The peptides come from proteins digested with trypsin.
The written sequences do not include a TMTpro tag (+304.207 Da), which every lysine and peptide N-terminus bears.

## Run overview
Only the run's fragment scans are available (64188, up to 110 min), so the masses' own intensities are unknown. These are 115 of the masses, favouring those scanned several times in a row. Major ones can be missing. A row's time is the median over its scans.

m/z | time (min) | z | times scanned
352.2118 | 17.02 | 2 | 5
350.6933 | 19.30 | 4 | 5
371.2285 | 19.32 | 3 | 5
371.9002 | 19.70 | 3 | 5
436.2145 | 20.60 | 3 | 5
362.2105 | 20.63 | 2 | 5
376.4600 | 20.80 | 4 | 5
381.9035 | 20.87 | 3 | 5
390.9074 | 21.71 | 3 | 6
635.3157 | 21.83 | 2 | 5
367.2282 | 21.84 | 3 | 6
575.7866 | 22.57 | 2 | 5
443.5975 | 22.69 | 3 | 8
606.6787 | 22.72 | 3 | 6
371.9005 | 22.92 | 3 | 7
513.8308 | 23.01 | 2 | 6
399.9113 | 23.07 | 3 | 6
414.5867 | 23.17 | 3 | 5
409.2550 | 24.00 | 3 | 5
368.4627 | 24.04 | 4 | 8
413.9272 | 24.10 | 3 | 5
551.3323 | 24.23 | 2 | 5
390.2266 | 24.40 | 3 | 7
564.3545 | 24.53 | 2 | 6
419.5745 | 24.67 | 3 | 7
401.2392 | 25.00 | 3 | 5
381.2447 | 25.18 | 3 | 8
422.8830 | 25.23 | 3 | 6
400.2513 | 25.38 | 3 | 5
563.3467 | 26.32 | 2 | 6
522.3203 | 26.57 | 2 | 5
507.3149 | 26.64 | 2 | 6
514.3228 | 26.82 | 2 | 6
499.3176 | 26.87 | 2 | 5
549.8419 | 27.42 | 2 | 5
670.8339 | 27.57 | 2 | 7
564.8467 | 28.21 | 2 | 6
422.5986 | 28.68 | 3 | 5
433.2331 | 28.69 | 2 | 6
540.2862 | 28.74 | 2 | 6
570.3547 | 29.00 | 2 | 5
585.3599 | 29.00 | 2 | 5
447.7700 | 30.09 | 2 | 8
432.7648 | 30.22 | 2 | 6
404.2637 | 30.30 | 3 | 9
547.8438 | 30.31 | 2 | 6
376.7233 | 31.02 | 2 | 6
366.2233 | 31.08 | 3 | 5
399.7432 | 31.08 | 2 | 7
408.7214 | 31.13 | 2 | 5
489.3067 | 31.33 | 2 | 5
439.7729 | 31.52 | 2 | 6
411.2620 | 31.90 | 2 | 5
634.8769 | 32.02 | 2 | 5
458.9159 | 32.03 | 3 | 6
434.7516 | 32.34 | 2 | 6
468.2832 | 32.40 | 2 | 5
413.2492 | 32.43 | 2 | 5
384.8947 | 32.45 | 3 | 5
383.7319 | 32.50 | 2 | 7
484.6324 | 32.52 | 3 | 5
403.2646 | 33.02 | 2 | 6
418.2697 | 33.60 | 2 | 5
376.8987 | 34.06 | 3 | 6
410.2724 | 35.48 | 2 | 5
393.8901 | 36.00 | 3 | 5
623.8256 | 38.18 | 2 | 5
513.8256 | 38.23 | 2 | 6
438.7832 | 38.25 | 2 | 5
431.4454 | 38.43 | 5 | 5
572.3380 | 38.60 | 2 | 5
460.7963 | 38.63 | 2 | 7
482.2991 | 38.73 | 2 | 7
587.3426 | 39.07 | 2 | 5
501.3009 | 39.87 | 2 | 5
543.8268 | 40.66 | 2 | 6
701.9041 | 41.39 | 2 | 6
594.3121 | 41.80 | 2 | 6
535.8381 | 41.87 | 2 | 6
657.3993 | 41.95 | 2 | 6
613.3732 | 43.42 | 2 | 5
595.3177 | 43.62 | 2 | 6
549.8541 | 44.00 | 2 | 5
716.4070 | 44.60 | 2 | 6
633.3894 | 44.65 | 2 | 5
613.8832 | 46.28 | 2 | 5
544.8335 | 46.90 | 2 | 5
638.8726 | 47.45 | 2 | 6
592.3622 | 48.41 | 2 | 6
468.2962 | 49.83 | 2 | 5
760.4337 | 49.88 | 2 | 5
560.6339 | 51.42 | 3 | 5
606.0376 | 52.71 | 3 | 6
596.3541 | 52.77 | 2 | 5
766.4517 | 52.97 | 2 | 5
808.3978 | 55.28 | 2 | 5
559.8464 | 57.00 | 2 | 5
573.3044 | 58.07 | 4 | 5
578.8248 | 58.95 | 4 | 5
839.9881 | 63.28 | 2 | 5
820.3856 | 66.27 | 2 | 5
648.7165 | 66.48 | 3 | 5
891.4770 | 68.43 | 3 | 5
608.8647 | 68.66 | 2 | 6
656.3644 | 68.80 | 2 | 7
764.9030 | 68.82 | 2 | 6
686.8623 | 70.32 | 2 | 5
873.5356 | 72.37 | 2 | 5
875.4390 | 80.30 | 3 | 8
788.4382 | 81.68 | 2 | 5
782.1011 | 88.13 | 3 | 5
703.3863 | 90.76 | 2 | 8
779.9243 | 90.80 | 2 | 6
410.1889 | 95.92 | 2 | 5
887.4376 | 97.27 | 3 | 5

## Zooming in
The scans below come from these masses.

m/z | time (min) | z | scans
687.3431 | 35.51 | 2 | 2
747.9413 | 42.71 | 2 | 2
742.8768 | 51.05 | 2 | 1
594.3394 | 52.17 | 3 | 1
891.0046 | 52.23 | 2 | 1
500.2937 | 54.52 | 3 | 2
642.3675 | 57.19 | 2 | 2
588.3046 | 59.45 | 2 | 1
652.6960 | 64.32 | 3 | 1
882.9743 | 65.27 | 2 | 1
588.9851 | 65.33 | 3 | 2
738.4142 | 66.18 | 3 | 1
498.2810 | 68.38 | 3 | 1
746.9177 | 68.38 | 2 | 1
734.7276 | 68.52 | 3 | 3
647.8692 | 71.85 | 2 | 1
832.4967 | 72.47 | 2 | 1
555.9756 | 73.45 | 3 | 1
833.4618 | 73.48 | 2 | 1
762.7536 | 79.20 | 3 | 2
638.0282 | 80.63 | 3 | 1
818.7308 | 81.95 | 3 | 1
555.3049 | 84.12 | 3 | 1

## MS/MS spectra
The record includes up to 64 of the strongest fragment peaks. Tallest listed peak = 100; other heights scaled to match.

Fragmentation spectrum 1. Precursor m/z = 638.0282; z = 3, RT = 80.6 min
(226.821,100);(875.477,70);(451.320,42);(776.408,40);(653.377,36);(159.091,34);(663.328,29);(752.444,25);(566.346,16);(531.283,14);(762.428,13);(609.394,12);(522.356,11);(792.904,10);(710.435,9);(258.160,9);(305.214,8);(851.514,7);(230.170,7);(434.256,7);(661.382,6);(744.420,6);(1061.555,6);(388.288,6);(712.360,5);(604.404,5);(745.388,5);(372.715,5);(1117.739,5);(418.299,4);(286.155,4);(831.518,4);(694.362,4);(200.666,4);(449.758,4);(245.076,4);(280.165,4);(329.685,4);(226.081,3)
Explained peaks: 159.09: imm. W; 258.16: internal VW-CO; 286.16: internal VW; 305.21: tag ion; 434.26: b1; 451.32: y1; 566.35: y2; 653.38: y3; 663.33: b3; 752.44: y4; 776.41: b4; 851.51: y5; 875.48: b5; 1061.56: b6
Suggested sequence: ENDLVWVVSDK, 0.99

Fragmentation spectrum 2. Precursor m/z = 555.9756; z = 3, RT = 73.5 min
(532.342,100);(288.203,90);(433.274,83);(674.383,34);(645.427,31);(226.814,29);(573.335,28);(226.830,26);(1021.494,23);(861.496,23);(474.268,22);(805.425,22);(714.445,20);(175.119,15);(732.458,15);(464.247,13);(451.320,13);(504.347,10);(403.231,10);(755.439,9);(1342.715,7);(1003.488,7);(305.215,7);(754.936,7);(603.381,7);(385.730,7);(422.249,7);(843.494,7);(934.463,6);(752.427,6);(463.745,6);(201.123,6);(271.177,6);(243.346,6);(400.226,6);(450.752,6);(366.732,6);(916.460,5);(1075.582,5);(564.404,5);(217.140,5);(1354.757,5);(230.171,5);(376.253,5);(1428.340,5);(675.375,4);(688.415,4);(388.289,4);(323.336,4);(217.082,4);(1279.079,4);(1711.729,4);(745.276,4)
Explained peaks: 175.12: y1; 201.12: internal LS; 217.08: internal SE; 271.18: y2-NH3; 288.20: y2; 305.22: tag ion; 403.23: y3; 433.27: b1; 474.27: y4; 504.35: a2; 532.34: b2; 573.34: y5; 645.43: b3; 674.38: y6; 714.45: b4-H2O; 732.46: b4; 805.43: y7; 843.49: b5-H2O; 861.50: b5; 916.46: y8-H2O; 934.46: y8; 1003.49: y9-H2O; 1021.49: y9; 1075.58: b7-H2O
Suggested sequence: QVLSEMTVADIR, 0.99

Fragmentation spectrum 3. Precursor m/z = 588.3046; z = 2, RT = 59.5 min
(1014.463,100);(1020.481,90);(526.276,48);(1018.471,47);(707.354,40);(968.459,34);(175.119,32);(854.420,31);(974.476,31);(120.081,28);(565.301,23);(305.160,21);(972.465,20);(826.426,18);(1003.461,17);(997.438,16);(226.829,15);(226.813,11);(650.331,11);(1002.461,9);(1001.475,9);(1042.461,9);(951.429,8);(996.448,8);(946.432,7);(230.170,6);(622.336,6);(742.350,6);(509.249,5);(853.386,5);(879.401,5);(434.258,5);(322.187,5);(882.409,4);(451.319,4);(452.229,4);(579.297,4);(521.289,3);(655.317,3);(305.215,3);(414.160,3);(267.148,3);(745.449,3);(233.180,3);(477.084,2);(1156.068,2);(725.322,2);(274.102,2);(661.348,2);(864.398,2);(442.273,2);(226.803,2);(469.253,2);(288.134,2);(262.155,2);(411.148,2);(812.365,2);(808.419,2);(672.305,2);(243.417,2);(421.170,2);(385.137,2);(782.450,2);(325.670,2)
Explained peaks: 120.08: imm. F; 175.12: y1; 274.10: internal SEG; 305.16: y2-NH3; 305.22: tag ion; 322.19: y2; 421.17: internal SEGF; 434.26: b1; 452.23: y3-NH3; 469.25: y3; 509.25: y4-NH3; 521.29: b2; 526.28: y4; 579.30: p-H2O²⁺; 622.34: a3; 650.33: b3; 655.32: y5; 707.35: b4; 725.32: y6-NH3; 742.35: y6; 826.43: a5; 854.42: b5
Suggested sequence: T[Formyl]SEGFFR, 0.90

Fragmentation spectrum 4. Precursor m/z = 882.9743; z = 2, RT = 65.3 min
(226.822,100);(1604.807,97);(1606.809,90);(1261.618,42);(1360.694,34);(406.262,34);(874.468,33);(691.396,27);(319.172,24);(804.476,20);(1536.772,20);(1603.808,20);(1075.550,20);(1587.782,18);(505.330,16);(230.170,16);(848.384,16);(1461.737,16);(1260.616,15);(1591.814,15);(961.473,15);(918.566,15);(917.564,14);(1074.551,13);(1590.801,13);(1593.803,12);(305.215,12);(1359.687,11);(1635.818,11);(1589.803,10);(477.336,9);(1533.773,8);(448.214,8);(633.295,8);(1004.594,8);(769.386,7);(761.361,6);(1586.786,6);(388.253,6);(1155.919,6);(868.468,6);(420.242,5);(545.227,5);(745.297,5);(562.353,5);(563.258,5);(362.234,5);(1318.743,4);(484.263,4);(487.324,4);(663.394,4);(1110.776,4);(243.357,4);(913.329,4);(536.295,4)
Explained peaks: 305.22: tag ion; 319.17: y3; 406.26: b1; 448.21: y4; 477.34: a2; 487.32: b2-H2O; 505.33: b2; 545.23: y5-NH3; 562.35: b3; 633.30: y6; 691.40: b4; 761.36: y7; 804.48: b5; 848.38: y8; 874.47: p-NH3²⁺; 917.56: b6; 918.57: b6 iso1; 961.47: y9; 1004.59: b7; 1074.55: y10; 1260.62: y12; 1359.69: y13
Suggested sequence: TVGELLSQANEGSR, 0.99

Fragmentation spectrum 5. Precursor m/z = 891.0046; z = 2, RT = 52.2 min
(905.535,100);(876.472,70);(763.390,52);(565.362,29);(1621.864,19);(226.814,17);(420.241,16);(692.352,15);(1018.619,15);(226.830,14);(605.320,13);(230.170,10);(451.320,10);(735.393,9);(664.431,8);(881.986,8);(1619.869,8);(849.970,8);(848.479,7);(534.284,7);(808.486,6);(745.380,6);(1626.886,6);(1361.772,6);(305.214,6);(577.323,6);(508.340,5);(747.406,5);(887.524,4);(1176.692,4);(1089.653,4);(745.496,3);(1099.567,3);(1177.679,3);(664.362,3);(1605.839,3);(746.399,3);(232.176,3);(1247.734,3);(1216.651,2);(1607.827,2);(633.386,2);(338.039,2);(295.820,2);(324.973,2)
Explained peaks: 305.21: tag ion; 420.24: b1; 451.32: y1; 508.34: y2; 534.28: b2; 565.36: y3; 577.32: a3; 605.32: b3; 664.36: a4; 664.43: y4; 692.35: b4; 735.39: a5; 745.38: b5-H2O; 763.39: b5; 808.49: y6; 848.48: a6; 876.47: b6; 887.52: y7-H2O; 905.54: y7; 1018.62: y8; 1089.65: y9; 1099.57: b9-H2O; 1176.69: y10; 1216.65: b10; 1247.73: y11; 1361.77: y12
Suggested sequence: DNASALPGSVGGK, 0.99

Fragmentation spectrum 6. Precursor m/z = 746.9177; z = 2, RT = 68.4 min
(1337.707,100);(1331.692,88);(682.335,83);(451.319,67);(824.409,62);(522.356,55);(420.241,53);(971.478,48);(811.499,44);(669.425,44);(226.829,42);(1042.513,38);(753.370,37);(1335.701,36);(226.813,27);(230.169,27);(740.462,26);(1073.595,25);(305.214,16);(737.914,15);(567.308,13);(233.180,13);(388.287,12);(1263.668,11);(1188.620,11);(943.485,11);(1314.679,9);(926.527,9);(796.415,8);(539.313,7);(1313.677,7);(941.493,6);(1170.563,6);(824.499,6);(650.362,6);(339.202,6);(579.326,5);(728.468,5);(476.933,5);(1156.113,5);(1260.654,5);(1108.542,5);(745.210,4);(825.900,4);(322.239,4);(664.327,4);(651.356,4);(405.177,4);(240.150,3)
Explained peaks: 305.21: tag ion; 405.18: internal FDAA; 420.24: b1; 451.32: y1; 522.36: y2; 539.31: a2; 567.31: b2; 664.33: b3-H2O; 669.43: y3; 682.34: b3; 737.91: p-H2O²⁺; 740.46: y4; 753.37: b4; 796.42: a5; 811.50: y5; 824.41: b5; 926.53: y6; 943.49: a6; 971.48: b6; 1042.51: b7; 1073.60: y7
Suggested sequence: DFDAAFAK, 0.99

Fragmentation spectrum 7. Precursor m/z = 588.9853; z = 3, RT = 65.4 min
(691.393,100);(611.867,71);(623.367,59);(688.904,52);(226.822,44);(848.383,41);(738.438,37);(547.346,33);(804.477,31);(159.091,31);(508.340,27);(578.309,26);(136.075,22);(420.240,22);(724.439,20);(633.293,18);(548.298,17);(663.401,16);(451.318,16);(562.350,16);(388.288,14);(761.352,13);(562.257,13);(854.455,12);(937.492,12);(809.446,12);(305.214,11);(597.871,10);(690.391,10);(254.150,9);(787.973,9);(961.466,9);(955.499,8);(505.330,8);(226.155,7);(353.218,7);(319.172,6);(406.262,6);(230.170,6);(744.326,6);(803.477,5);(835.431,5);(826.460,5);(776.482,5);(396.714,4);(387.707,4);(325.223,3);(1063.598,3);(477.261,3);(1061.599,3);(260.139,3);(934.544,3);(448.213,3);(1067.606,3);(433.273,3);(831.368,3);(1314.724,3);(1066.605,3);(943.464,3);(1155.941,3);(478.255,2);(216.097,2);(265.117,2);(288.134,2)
Same neutral mass as scan 4, in a different charge state and at about the same time. Recurring here: that scan's b4, b5, y3, y4, y6, y7, y8 and y9.
Explained peaks: 216.10: y4-NH3²⁺; 305.21: tag ion; 319.17: y3; 406.26: b1; 448.21: y4; 505.33: b2; 562.26: y5; 562.35: b3; 633.29: y6; 663.40: a4; 691.39: b4; 744.33: y7-NH3; 761.35: y7; 776.48: a5; 804.48: b5; 848.38: y8; 943.46: y9-H2O; 961.47: y9
Suggested sequence: TVGELLSQANEGSR, 0.99

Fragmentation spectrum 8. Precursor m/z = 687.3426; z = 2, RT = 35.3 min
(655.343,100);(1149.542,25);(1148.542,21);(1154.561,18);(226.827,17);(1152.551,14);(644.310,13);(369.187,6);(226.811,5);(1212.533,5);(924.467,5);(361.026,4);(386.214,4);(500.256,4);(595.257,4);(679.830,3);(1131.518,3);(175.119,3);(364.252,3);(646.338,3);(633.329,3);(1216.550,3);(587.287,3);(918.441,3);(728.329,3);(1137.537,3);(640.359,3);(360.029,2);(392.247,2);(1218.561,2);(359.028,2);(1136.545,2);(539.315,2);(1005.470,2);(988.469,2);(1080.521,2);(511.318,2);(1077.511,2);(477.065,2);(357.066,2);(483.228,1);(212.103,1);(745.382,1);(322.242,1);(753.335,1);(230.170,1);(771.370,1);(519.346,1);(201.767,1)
Explained peaks: 175.12: y1; 364.25: a1; 369.19: y3-NH3; 386.21: y3; 392.25: b1; 483.23: y4-NH3; 500.26: y4; 511.32: a2; 539.32: b2; 587.29: y5; 640.36: b3; 655.34: p-CH4SO²⁺; 771.37: y7-CH4SO; 918.44: y8-CH4SO; 924.47: b6-CH4SO; 988.47: b6
Suggested sequence: SFTM[Oxidation]SNPNR, 0.90

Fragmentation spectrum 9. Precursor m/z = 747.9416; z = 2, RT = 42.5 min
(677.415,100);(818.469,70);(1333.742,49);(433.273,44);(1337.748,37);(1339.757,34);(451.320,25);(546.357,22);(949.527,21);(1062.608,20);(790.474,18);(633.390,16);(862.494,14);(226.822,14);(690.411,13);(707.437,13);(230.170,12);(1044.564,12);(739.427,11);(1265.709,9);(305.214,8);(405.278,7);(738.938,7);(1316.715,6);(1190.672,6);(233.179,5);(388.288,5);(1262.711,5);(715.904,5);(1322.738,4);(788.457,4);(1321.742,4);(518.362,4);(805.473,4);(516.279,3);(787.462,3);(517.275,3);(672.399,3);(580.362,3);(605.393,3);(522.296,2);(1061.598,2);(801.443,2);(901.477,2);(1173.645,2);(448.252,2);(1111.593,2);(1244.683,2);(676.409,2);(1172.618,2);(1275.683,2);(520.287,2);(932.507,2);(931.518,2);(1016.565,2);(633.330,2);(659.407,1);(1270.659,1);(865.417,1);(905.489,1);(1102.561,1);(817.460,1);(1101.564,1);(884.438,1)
Explained peaks: 305.21: tag ion; 405.28: a1; 433.27: b1; 451.32: y1; 518.36: a2; 546.36: b2; 580.36: y2; 605.39: a3; 633.39: b3; 659.41: y3-H2O; 672.40: b4-H2O; 677.42: y3; 690.41: b4; 738.94: p-H2O²⁺; 739.43: p-NH3²⁺; 787.46: y4-H2O; 790.47: a5; 801.44: b5-NH3; 805.47: y4; 818.47: b5; 862.49: y5; 931.52: y6-H2O; 932.51: y6-NH3; 949.53: y6; 1016.57: a7; 1044.56: b7; 1062.61: y7
Suggested sequence: QLSGQPEK, 0.99

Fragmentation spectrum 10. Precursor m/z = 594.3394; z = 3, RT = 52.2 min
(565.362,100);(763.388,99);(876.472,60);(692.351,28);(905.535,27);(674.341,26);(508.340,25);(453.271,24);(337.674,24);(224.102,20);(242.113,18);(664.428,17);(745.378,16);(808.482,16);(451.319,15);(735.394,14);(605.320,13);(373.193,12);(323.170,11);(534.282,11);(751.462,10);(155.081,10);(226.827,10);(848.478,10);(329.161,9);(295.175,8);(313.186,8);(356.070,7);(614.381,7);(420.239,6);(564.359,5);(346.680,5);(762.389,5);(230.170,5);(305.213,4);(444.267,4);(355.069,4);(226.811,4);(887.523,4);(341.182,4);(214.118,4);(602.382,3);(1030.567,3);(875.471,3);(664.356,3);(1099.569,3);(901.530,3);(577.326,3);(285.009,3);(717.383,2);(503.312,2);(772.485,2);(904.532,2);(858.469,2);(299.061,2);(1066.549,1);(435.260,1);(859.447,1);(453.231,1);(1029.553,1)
The same neutral mass as scan 5, at another charge and at about the same time. Recurring here: scan 5's b5, b6, y1, y2, y3, y4, y6 and y7.
Explained peaks: 155.08: internal PG; 214.12: internal VGG; 224.10: internal PGS-H2O; 242.11: internal PGS; 305.21: tag ion; 341.18: internal PGSV; 420.24: b1; 444.27: y7-H2O²⁺; 451.32: y1; 453.27: y7²⁺; 508.34: y2; 534.28: b2; 565.36: y3; 577.33: a3; 605.32: b3; 664.36: a4; 664.43: y4; 674.34: b4-H2O; 692.35: b4; 735.39: a5; 745.38: b5-H2O; 751.46: y5; 763.39: b5; 808.48: y6; 848.48: a6; 858.47: b6-H2O; 859.45: b6-NH3; 876.47: b6; 887.52: y7-H2O; 905.54: y7; 1099.57: b9-H2O
Suggested sequence: DNASALPGSVGGK, 0.99

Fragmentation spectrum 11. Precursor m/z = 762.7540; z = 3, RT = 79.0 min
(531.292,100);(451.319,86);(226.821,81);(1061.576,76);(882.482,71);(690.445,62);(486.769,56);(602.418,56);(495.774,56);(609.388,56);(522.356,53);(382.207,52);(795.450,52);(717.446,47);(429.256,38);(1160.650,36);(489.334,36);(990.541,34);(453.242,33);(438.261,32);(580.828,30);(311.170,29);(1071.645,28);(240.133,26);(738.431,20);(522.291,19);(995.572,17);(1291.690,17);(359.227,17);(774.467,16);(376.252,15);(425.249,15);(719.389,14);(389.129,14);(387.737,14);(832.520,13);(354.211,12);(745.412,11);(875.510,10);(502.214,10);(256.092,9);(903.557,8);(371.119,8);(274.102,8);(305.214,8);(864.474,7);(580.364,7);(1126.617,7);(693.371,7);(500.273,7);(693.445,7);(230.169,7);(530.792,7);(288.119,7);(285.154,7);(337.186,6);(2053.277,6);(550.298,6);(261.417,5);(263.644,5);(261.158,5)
Explained peaks: 256.09: internal DGT-H2O; 274.10: internal DGT; 288.12: internal TDA; 305.21: tag ion; 376.25: b1; 389.13: internal DGTD; 451.32: y1; 489.33: b2; 522.36: y2; 602.42: b3; 609.39: y3; 717.45: b4; 738.43: y4; 774.47: b5; 795.45: y5; 864.47: y6-H2O; 875.51: b6; 882.48: y6; 990.54: b7; 995.57: y7; 1061.58: b8; 1126.62: y8; 1160.65: b9; 1291.69: b10
Suggested sequence: AILDGTDAVMLSGESAK, 0.99

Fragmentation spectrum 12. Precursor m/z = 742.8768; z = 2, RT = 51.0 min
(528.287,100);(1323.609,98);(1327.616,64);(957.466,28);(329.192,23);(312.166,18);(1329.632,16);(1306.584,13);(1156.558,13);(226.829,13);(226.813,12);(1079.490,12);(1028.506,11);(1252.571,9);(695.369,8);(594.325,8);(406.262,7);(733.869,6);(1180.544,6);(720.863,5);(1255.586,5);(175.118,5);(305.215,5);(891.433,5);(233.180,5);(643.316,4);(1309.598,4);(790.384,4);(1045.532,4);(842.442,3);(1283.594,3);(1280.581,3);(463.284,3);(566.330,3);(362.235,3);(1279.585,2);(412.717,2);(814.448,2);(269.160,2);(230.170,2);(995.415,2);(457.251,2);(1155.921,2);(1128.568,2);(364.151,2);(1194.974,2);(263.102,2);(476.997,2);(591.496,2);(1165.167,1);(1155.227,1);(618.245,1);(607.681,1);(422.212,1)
Explained peaks: 175.12: y1; 263.10: internal FD; 305.22: tag ion; 312.17: y3-NH3; 329.19: y3; 364.15: internal TFD; 406.26: b1; 457.25: y4; 463.28: b2; 528.29: y5; 566.33: a3; 594.33: b3; 643.32: y6; 695.37: b4; 733.87: p-H2O²⁺; 790.38: y7; 814.45: a5; 842.44: b5; 891.43: y8; 957.47: b6; 1028.51: b7; 1079.49: y10; 1128.57: a8; 1156.56: b8
Suggested sequence: TGMTFDAQPGR, 0.99

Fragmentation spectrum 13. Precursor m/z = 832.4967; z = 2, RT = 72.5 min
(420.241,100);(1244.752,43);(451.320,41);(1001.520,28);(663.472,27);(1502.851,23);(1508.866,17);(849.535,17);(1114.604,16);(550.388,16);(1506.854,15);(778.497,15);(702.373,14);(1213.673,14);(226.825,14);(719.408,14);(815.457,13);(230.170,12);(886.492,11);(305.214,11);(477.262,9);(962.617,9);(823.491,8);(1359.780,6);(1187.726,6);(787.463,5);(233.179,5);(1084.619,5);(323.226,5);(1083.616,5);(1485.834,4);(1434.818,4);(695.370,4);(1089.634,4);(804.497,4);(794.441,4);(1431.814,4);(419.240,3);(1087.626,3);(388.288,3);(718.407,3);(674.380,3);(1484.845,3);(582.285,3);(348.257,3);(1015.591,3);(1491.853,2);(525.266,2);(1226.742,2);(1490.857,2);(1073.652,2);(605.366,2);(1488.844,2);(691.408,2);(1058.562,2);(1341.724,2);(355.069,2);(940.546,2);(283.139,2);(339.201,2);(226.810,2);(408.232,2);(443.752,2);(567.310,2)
Explained peaks: 283.14: internal GPQ; 305.21: tag ion; 339.20: internal PQL; 420.24: b1; 451.32: y1; 477.26: b2; 525.27: internal PQLAD; 550.39: y2; 663.47: y3; 674.38: a4; 702.37: b4; 778.50: y4; 787.46: a5; 815.46: b5; 823.49: p-H2O²⁺; 849.54: y5; 886.49: b6; 962.62: y6; 1001.52: b7; 1073.65: y7-NH3; 1114.60: b8; 1187.73: y8; 1213.67: b9; 1226.74: y9-H2O; 1244.75: y9
Suggested sequence: N[Deamidated]GPQLADLVK, 0.99

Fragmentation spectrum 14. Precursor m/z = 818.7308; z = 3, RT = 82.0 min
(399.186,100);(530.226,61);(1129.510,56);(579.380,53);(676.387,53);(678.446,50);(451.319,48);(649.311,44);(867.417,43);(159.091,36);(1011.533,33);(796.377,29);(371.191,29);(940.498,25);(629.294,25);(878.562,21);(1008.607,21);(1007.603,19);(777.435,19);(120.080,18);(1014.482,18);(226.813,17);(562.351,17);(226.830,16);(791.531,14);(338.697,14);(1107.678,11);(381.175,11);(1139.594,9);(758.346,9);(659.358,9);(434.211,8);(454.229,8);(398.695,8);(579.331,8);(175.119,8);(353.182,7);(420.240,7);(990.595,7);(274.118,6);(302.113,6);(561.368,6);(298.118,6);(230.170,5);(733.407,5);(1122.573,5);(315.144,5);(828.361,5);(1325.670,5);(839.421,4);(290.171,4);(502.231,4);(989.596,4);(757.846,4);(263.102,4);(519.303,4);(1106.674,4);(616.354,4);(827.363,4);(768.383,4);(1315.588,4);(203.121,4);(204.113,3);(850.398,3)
Explained peaks: 120.08: imm. F; 159.09: imm. W; 175.12: y1; 263.10: internal DF; 274.12: internal DW-CO; 290.17: y5²⁺; 302.11: internal DW; 315.14: internal WQ; 338.70: y6²⁺; 420.24: b1; 579.33: y5; 649.31: b3; 659.36: y6-NH3; 676.39: y6; 768.38: a4; 777.44: y7; 796.38: b4; 839.42: a5; 867.42: b5; 940.50: y8; 1011.53: y9; 1014.48: b6; 1122.57: y10-NH3; 1129.51: b7; 1139.59: y10; 1315.59: b8; 1325.67: y11
Suggested sequence: DNDFAFDWQAYTPPVAHR, 0.99

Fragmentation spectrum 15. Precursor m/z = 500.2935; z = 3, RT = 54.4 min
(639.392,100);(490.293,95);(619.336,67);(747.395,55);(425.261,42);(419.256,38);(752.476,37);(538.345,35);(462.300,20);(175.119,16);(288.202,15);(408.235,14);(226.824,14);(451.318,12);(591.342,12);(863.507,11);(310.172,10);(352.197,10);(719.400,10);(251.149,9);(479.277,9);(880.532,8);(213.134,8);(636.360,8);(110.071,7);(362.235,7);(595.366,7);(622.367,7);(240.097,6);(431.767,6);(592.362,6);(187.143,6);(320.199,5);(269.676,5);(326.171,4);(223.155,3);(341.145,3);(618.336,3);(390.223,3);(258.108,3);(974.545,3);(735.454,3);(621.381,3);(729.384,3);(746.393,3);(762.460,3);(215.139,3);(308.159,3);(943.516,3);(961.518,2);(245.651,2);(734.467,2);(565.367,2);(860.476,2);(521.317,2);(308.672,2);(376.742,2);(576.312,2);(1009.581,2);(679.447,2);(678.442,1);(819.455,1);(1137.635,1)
Explained peaks: 110.07: imm. H; 175.12: y1; 187.14: internal IT-CO; 213.13: y3²⁺; 215.14: internal IT; 223.16: internal IH-CO; 240.10: internal EQ-H2O; 251.15: internal IH; 258.11: internal EQ; 269.68: y4²⁺; 288.20: y2; 320.20: y5²⁺; 352.20: internal TIH; 362.24: b1; 376.74: y6²⁺; 408.24: y3-NH3; 419.26: b2; 425.26: y3; 431.77: y7-H2O²⁺; 462.30: a3; 490.29: b3; 521.32: y4-NH3; 538.35: y4; 591.34: a4; 619.34: b4; 621.38: y5-H2O; 622.37: y5-NH3; 639.39: y5; 719.40: a5; 729.38: b5-H2O; 734.47: y6-H2O; 735.45: y6-NH3; 747.40: b5; 752.48: y6; 860.48: b6; 863.51: y7-NH3; 880.53: y7; 943.52: b7-H2O; 961.52: b7; 1009.58: y8; 1137.64: y10
Suggested sequence: GGAEQITIHLR, 0.99

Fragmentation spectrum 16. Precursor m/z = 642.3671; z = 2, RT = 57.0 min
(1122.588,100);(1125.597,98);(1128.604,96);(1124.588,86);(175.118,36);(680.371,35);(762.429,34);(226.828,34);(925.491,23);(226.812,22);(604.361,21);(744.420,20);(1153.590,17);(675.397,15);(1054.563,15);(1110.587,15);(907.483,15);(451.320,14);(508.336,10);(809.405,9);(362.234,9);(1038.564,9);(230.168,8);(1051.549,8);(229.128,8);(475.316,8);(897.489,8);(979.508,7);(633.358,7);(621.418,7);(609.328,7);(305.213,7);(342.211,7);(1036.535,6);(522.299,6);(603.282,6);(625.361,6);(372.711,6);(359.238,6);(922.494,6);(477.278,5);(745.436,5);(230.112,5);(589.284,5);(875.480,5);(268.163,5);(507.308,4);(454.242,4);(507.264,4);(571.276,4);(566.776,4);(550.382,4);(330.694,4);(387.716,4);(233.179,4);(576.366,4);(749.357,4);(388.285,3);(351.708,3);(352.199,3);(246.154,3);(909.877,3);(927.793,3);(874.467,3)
Explained peaks: 175.12: y1; 229.13: y2-NH3; 246.15: y2; 305.21: tag ion; 342.21: y3-NH3; 359.24: y3; 362.23: b1; 475.32: b2; 522.30: y4; 576.37: a3; 604.36: b3; 609.33: y5; 633.36: p-H2O²⁺; 675.40: b4; 680.37: y6; 744.42: b5-H2O; 762.43: b5; 809.41: y7; 897.49: a6; 907.48: b6-H2O; 922.49: y8; 925.49: b6; 1038.56: b7
Suggested sequence: GLEASYLAR, 0.99

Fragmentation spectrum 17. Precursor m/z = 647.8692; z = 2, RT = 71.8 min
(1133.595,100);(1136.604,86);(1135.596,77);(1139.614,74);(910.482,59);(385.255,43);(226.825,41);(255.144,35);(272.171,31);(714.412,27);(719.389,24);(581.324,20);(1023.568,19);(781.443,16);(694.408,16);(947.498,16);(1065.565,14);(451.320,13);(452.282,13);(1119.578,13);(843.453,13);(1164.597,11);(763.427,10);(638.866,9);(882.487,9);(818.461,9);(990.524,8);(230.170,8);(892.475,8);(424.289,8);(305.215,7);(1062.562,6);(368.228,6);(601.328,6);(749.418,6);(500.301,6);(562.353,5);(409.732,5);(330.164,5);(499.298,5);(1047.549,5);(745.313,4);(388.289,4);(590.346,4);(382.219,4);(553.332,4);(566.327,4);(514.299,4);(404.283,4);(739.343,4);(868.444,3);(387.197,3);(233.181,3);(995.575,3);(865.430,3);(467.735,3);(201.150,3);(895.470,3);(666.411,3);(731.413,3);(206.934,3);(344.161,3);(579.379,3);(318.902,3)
Explained peaks: 255.14: y2-NH3; 272.17: y2; 305.22: tag ion; 330.16: internal ELS; 368.23: y3-NH3; 385.26: y3; 424.29: a1; 452.28: b1; 514.30: y4; 553.33: a2; 581.32: b2; 601.33: y5; 638.87: p-H2O²⁺; 666.41: a3; 694.41: b3; 714.41: y6; 763.43: b4-H2O; 781.44: b4; 843.45: y7; 882.49: a5; 892.48: b5-H2O; 910.48: b5; 995.58: a6; 1023.57: b6
Suggested sequence: FELSEIPR, 0.99

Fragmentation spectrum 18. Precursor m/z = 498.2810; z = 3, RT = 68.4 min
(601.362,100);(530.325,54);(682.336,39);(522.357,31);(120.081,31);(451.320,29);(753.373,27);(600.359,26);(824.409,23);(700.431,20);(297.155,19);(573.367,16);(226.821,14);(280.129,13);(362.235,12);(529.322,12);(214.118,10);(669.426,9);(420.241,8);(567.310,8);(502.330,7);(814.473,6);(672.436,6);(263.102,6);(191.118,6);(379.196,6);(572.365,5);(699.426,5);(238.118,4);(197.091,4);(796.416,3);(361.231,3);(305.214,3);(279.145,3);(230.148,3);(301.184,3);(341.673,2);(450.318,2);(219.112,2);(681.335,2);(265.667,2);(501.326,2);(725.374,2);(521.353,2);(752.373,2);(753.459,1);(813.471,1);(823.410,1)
Same neutral mass as scan 6, at another charge and at about the same time. Recurring here: scan 6's b1, b2, b3, b4, b5, y1, y2 and y3.
Explained peaks: 120.08: imm. F; 305.21: tag ion; 420.24: b1; 451.32: y1; 522.36: y2; 567.31: b2; 669.43: y3; 682.34: b3; 725.37: a4; 753.37: b4; 796.42: a5; 824.41: b5
Suggested sequence: DFDAAFAK, 0.99

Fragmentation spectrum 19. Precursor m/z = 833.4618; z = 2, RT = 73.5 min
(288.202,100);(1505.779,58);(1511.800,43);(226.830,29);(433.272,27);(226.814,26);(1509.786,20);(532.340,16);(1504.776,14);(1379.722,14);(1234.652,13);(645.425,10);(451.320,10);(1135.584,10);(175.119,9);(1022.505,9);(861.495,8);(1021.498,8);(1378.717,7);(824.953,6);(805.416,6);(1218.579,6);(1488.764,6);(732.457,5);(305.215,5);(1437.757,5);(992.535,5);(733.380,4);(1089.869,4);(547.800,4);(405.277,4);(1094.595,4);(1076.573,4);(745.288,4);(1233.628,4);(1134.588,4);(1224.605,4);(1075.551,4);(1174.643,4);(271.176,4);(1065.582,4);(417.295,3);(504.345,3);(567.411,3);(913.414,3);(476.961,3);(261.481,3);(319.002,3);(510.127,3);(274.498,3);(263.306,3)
The same neutral mass as scan 2, in a different charge state and at about the same time. Recurring here: that scan's b2, b3, b4, b5, y1, y2, y7 and y9.
Explained peaks: 175.12: y1; 271.18: y2-NH3; 288.20: y2; 305.22: tag ion; 405.28: a1; 433.27: b1; 504.35: a2; 532.34: b2; 645.43: b3; 732.46: b4; 805.42: y7; 824.95: p-NH3²⁺; 861.50: b5; 992.54: b6; 1021.50: y9; 1022.51: y9 iso1; 1134.59: y10; 1174.64: b8-H2O; 1378.72: b10
Suggested sequence: QVLSEMTVADIR, 0.99

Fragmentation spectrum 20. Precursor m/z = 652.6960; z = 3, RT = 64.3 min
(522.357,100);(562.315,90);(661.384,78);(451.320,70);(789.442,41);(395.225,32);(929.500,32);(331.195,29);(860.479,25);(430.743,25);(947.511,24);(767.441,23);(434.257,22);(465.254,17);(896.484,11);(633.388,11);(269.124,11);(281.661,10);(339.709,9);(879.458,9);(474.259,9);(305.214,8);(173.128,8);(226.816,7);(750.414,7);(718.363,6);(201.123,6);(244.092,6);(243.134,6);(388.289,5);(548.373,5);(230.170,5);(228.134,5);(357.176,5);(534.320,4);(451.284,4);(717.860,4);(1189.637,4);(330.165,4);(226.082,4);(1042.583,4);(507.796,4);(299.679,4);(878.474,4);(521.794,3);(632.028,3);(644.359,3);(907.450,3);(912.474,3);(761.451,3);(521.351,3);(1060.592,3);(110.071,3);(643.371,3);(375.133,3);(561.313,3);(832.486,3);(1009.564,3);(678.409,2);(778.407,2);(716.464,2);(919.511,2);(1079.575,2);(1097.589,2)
Explained peaks: 173.13: internal SL-CO; 201.12: internal SL; 226.08: internal EN-H2O; 228.13: internal QV; 243.13: internal LE; 244.09: internal EN; 305.21: tag ion; 330.17: internal SLE; 357.18: internal LEN; 375.13: internal ENM; 434.26: b1; 451.32: y1; 522.36: y2; 534.32: a2; 562.32: b2; 633.39: a3; 643.37: b3-H2O; 644.36: b3-NH3; 661.38: b3; 750.41: y4-NH3; 761.45: a4; 767.44: y4; 789.44: b4; 832.49: a5; 860.48: b5; 878.47: y5-H2O; 879.46: y5-NH3; 896.48: y5; 919.51: a6; 929.50: b6-H2O; 947.51: b6; 1009.56: y6; 1042.58: b7-H2O; 1060.59: b7; 1079.58: y7-NH3; 1189.64: b8
Suggested sequence: EQVQASLENMAK, 0.99

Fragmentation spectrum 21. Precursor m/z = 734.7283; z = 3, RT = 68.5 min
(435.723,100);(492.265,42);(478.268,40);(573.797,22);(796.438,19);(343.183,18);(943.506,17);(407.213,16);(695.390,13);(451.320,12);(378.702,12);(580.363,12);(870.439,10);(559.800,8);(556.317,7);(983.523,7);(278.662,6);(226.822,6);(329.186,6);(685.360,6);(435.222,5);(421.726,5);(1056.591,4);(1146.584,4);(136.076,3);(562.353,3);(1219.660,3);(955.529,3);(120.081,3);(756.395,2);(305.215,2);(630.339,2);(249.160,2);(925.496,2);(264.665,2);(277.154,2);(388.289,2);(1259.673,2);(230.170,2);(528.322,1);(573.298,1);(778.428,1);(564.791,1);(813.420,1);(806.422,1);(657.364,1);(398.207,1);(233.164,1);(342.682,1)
Explained peaks: 120.08: imm. F; 136.08: imm. Y; 249.16: internal IY-CO; 277.15: internal IY; 278.66: b2²⁺; 305.22: tag ion; 343.18: b3²⁺; 378.70: b4²⁺; 398.21: b5-H2O²⁺; 407.21: b5²⁺; 435.72: b6²⁺; 451.32: y1; 492.27: b7²⁺; 528.32: a2; 556.32: b2; 562.35: y2-H2O; 564.79: b8-H2O²⁺; 573.80: b8²⁺; 580.36: y2; 630.34: b9²⁺; 657.36: a3; 685.36: b3; 695.39: y3; 756.40: b4; 778.43: y4-H2O; 796.44: y4; 813.42: b5; 870.44: b6; 925.50: y5-H2O; 943.51: y5; 955.53: a7; 983.52: b7; 1056.59: y6; 1146.58: b8; 1219.66: y7; 1259.67: b9
Suggested sequence: NHEAGGIYLFTDEK, 0.99

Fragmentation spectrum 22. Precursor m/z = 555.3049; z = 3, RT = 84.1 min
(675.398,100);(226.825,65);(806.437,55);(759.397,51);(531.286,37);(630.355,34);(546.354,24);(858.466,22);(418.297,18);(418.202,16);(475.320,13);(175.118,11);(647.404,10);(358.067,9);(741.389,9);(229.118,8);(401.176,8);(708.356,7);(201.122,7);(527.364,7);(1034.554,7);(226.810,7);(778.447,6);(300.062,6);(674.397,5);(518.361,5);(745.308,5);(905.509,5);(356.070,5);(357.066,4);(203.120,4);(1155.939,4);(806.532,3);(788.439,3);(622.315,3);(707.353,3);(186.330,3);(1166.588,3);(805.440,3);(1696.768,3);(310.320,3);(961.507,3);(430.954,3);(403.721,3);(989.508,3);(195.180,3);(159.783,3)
Explained peaks: 175.12: y1; 201.12: internal VE-CO; 229.12: internal VE; 401.18: y3-NH3; 418.20: y3; 418.30: b1; 475.32: b2; 518.36: a3; 531.29: y4; 546.35: b3; 630.36: y5; 647.40: a4; 675.40: b4; 741.39: y6-H2O; 759.40: y6; 778.45: a5; 806.44: b5; 858.47: y7; 905.51: b6; 989.51: y8; 1034.55: b7
Suggested sequence: LGAEMVEVLQDR, 0.99

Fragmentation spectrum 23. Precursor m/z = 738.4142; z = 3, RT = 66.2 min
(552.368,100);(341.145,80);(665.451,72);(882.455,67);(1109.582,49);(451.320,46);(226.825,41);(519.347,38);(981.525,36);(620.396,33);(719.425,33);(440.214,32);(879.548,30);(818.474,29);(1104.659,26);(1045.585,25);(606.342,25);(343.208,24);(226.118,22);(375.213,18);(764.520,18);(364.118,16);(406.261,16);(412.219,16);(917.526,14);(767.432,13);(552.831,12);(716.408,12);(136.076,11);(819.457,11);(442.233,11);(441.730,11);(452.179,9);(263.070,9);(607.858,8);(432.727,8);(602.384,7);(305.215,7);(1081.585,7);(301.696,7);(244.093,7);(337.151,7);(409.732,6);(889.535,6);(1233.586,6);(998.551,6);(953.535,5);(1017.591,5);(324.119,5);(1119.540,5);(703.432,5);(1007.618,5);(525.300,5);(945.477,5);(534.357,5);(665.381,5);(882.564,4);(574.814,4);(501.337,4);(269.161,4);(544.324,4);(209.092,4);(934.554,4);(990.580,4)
Explained peaks: 226.12: internal QP; 244.09: internal QD; 263.07: internal M[Oxidation]D; 305.22: tag ion; 341.15: internal PQD; 364.12: internal TM[Oxidation]D; 406.26: b1; 440.21: internal DVQP; 451.32: y1; 501.34: b2-H2O; 519.35: b2; 534.36: y2-H2O; 544.32: y7-NH3²⁺; 552.37: y2; 552.83: y7²⁺; 602.38: b3-H2O; 607.86: y8-H2O²⁺; 620.40: b3; 665.45: y3; 703.43: b4-CH4SO; 764.52: y4; 767.43: b4; 879.55: y5; 882.46: b5; 917.53: b6-CH4SO; 953.54: a6; 981.53: b6; 990.58: y6-NH3; 1045.59: b7-CH4SO; 1081.59: a7; 1104.66: y7; 1109.58: b7
Suggested sequence: TITM[Oxidation]DVQPQDVITK, 0.99

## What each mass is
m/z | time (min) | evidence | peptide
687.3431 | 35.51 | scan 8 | SFTM[Oxidation]SNPNR
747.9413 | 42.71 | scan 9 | QLSGQPEK
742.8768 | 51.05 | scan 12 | TGMTFDAQPGR
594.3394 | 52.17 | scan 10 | DNASALPGSVGGK
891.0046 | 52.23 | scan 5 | DNASALPGSVGGK
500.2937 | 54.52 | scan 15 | GGAEQITIHLR
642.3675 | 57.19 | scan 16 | GLEASYLAR
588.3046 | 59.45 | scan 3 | T[Formyl]SEGFFR
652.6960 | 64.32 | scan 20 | EQVQASLENMAK
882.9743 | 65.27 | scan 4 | TVGELLSQANEGSR
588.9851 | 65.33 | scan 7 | TVGELLSQANEGSR
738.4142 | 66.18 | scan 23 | TITM[Oxidation]DVQPQDVITK
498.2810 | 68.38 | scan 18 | DFDAAFAK
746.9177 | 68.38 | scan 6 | DFDAAFAK
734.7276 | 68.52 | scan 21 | NHEAGGIYLFTDEK
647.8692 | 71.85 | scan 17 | FELSEIPR
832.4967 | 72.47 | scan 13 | N[Deamidated]GPQLADLVK
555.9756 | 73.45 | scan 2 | QVLSEMTVADIR
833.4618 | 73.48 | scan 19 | QVLSEMTVADIR
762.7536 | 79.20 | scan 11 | AILDGTDAVMLSGESAK
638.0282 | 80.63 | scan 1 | ENDLVWVVSDK
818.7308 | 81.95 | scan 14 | DNDFAFDWQAYTPPVAHR
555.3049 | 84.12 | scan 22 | LGAEMVEVLQDR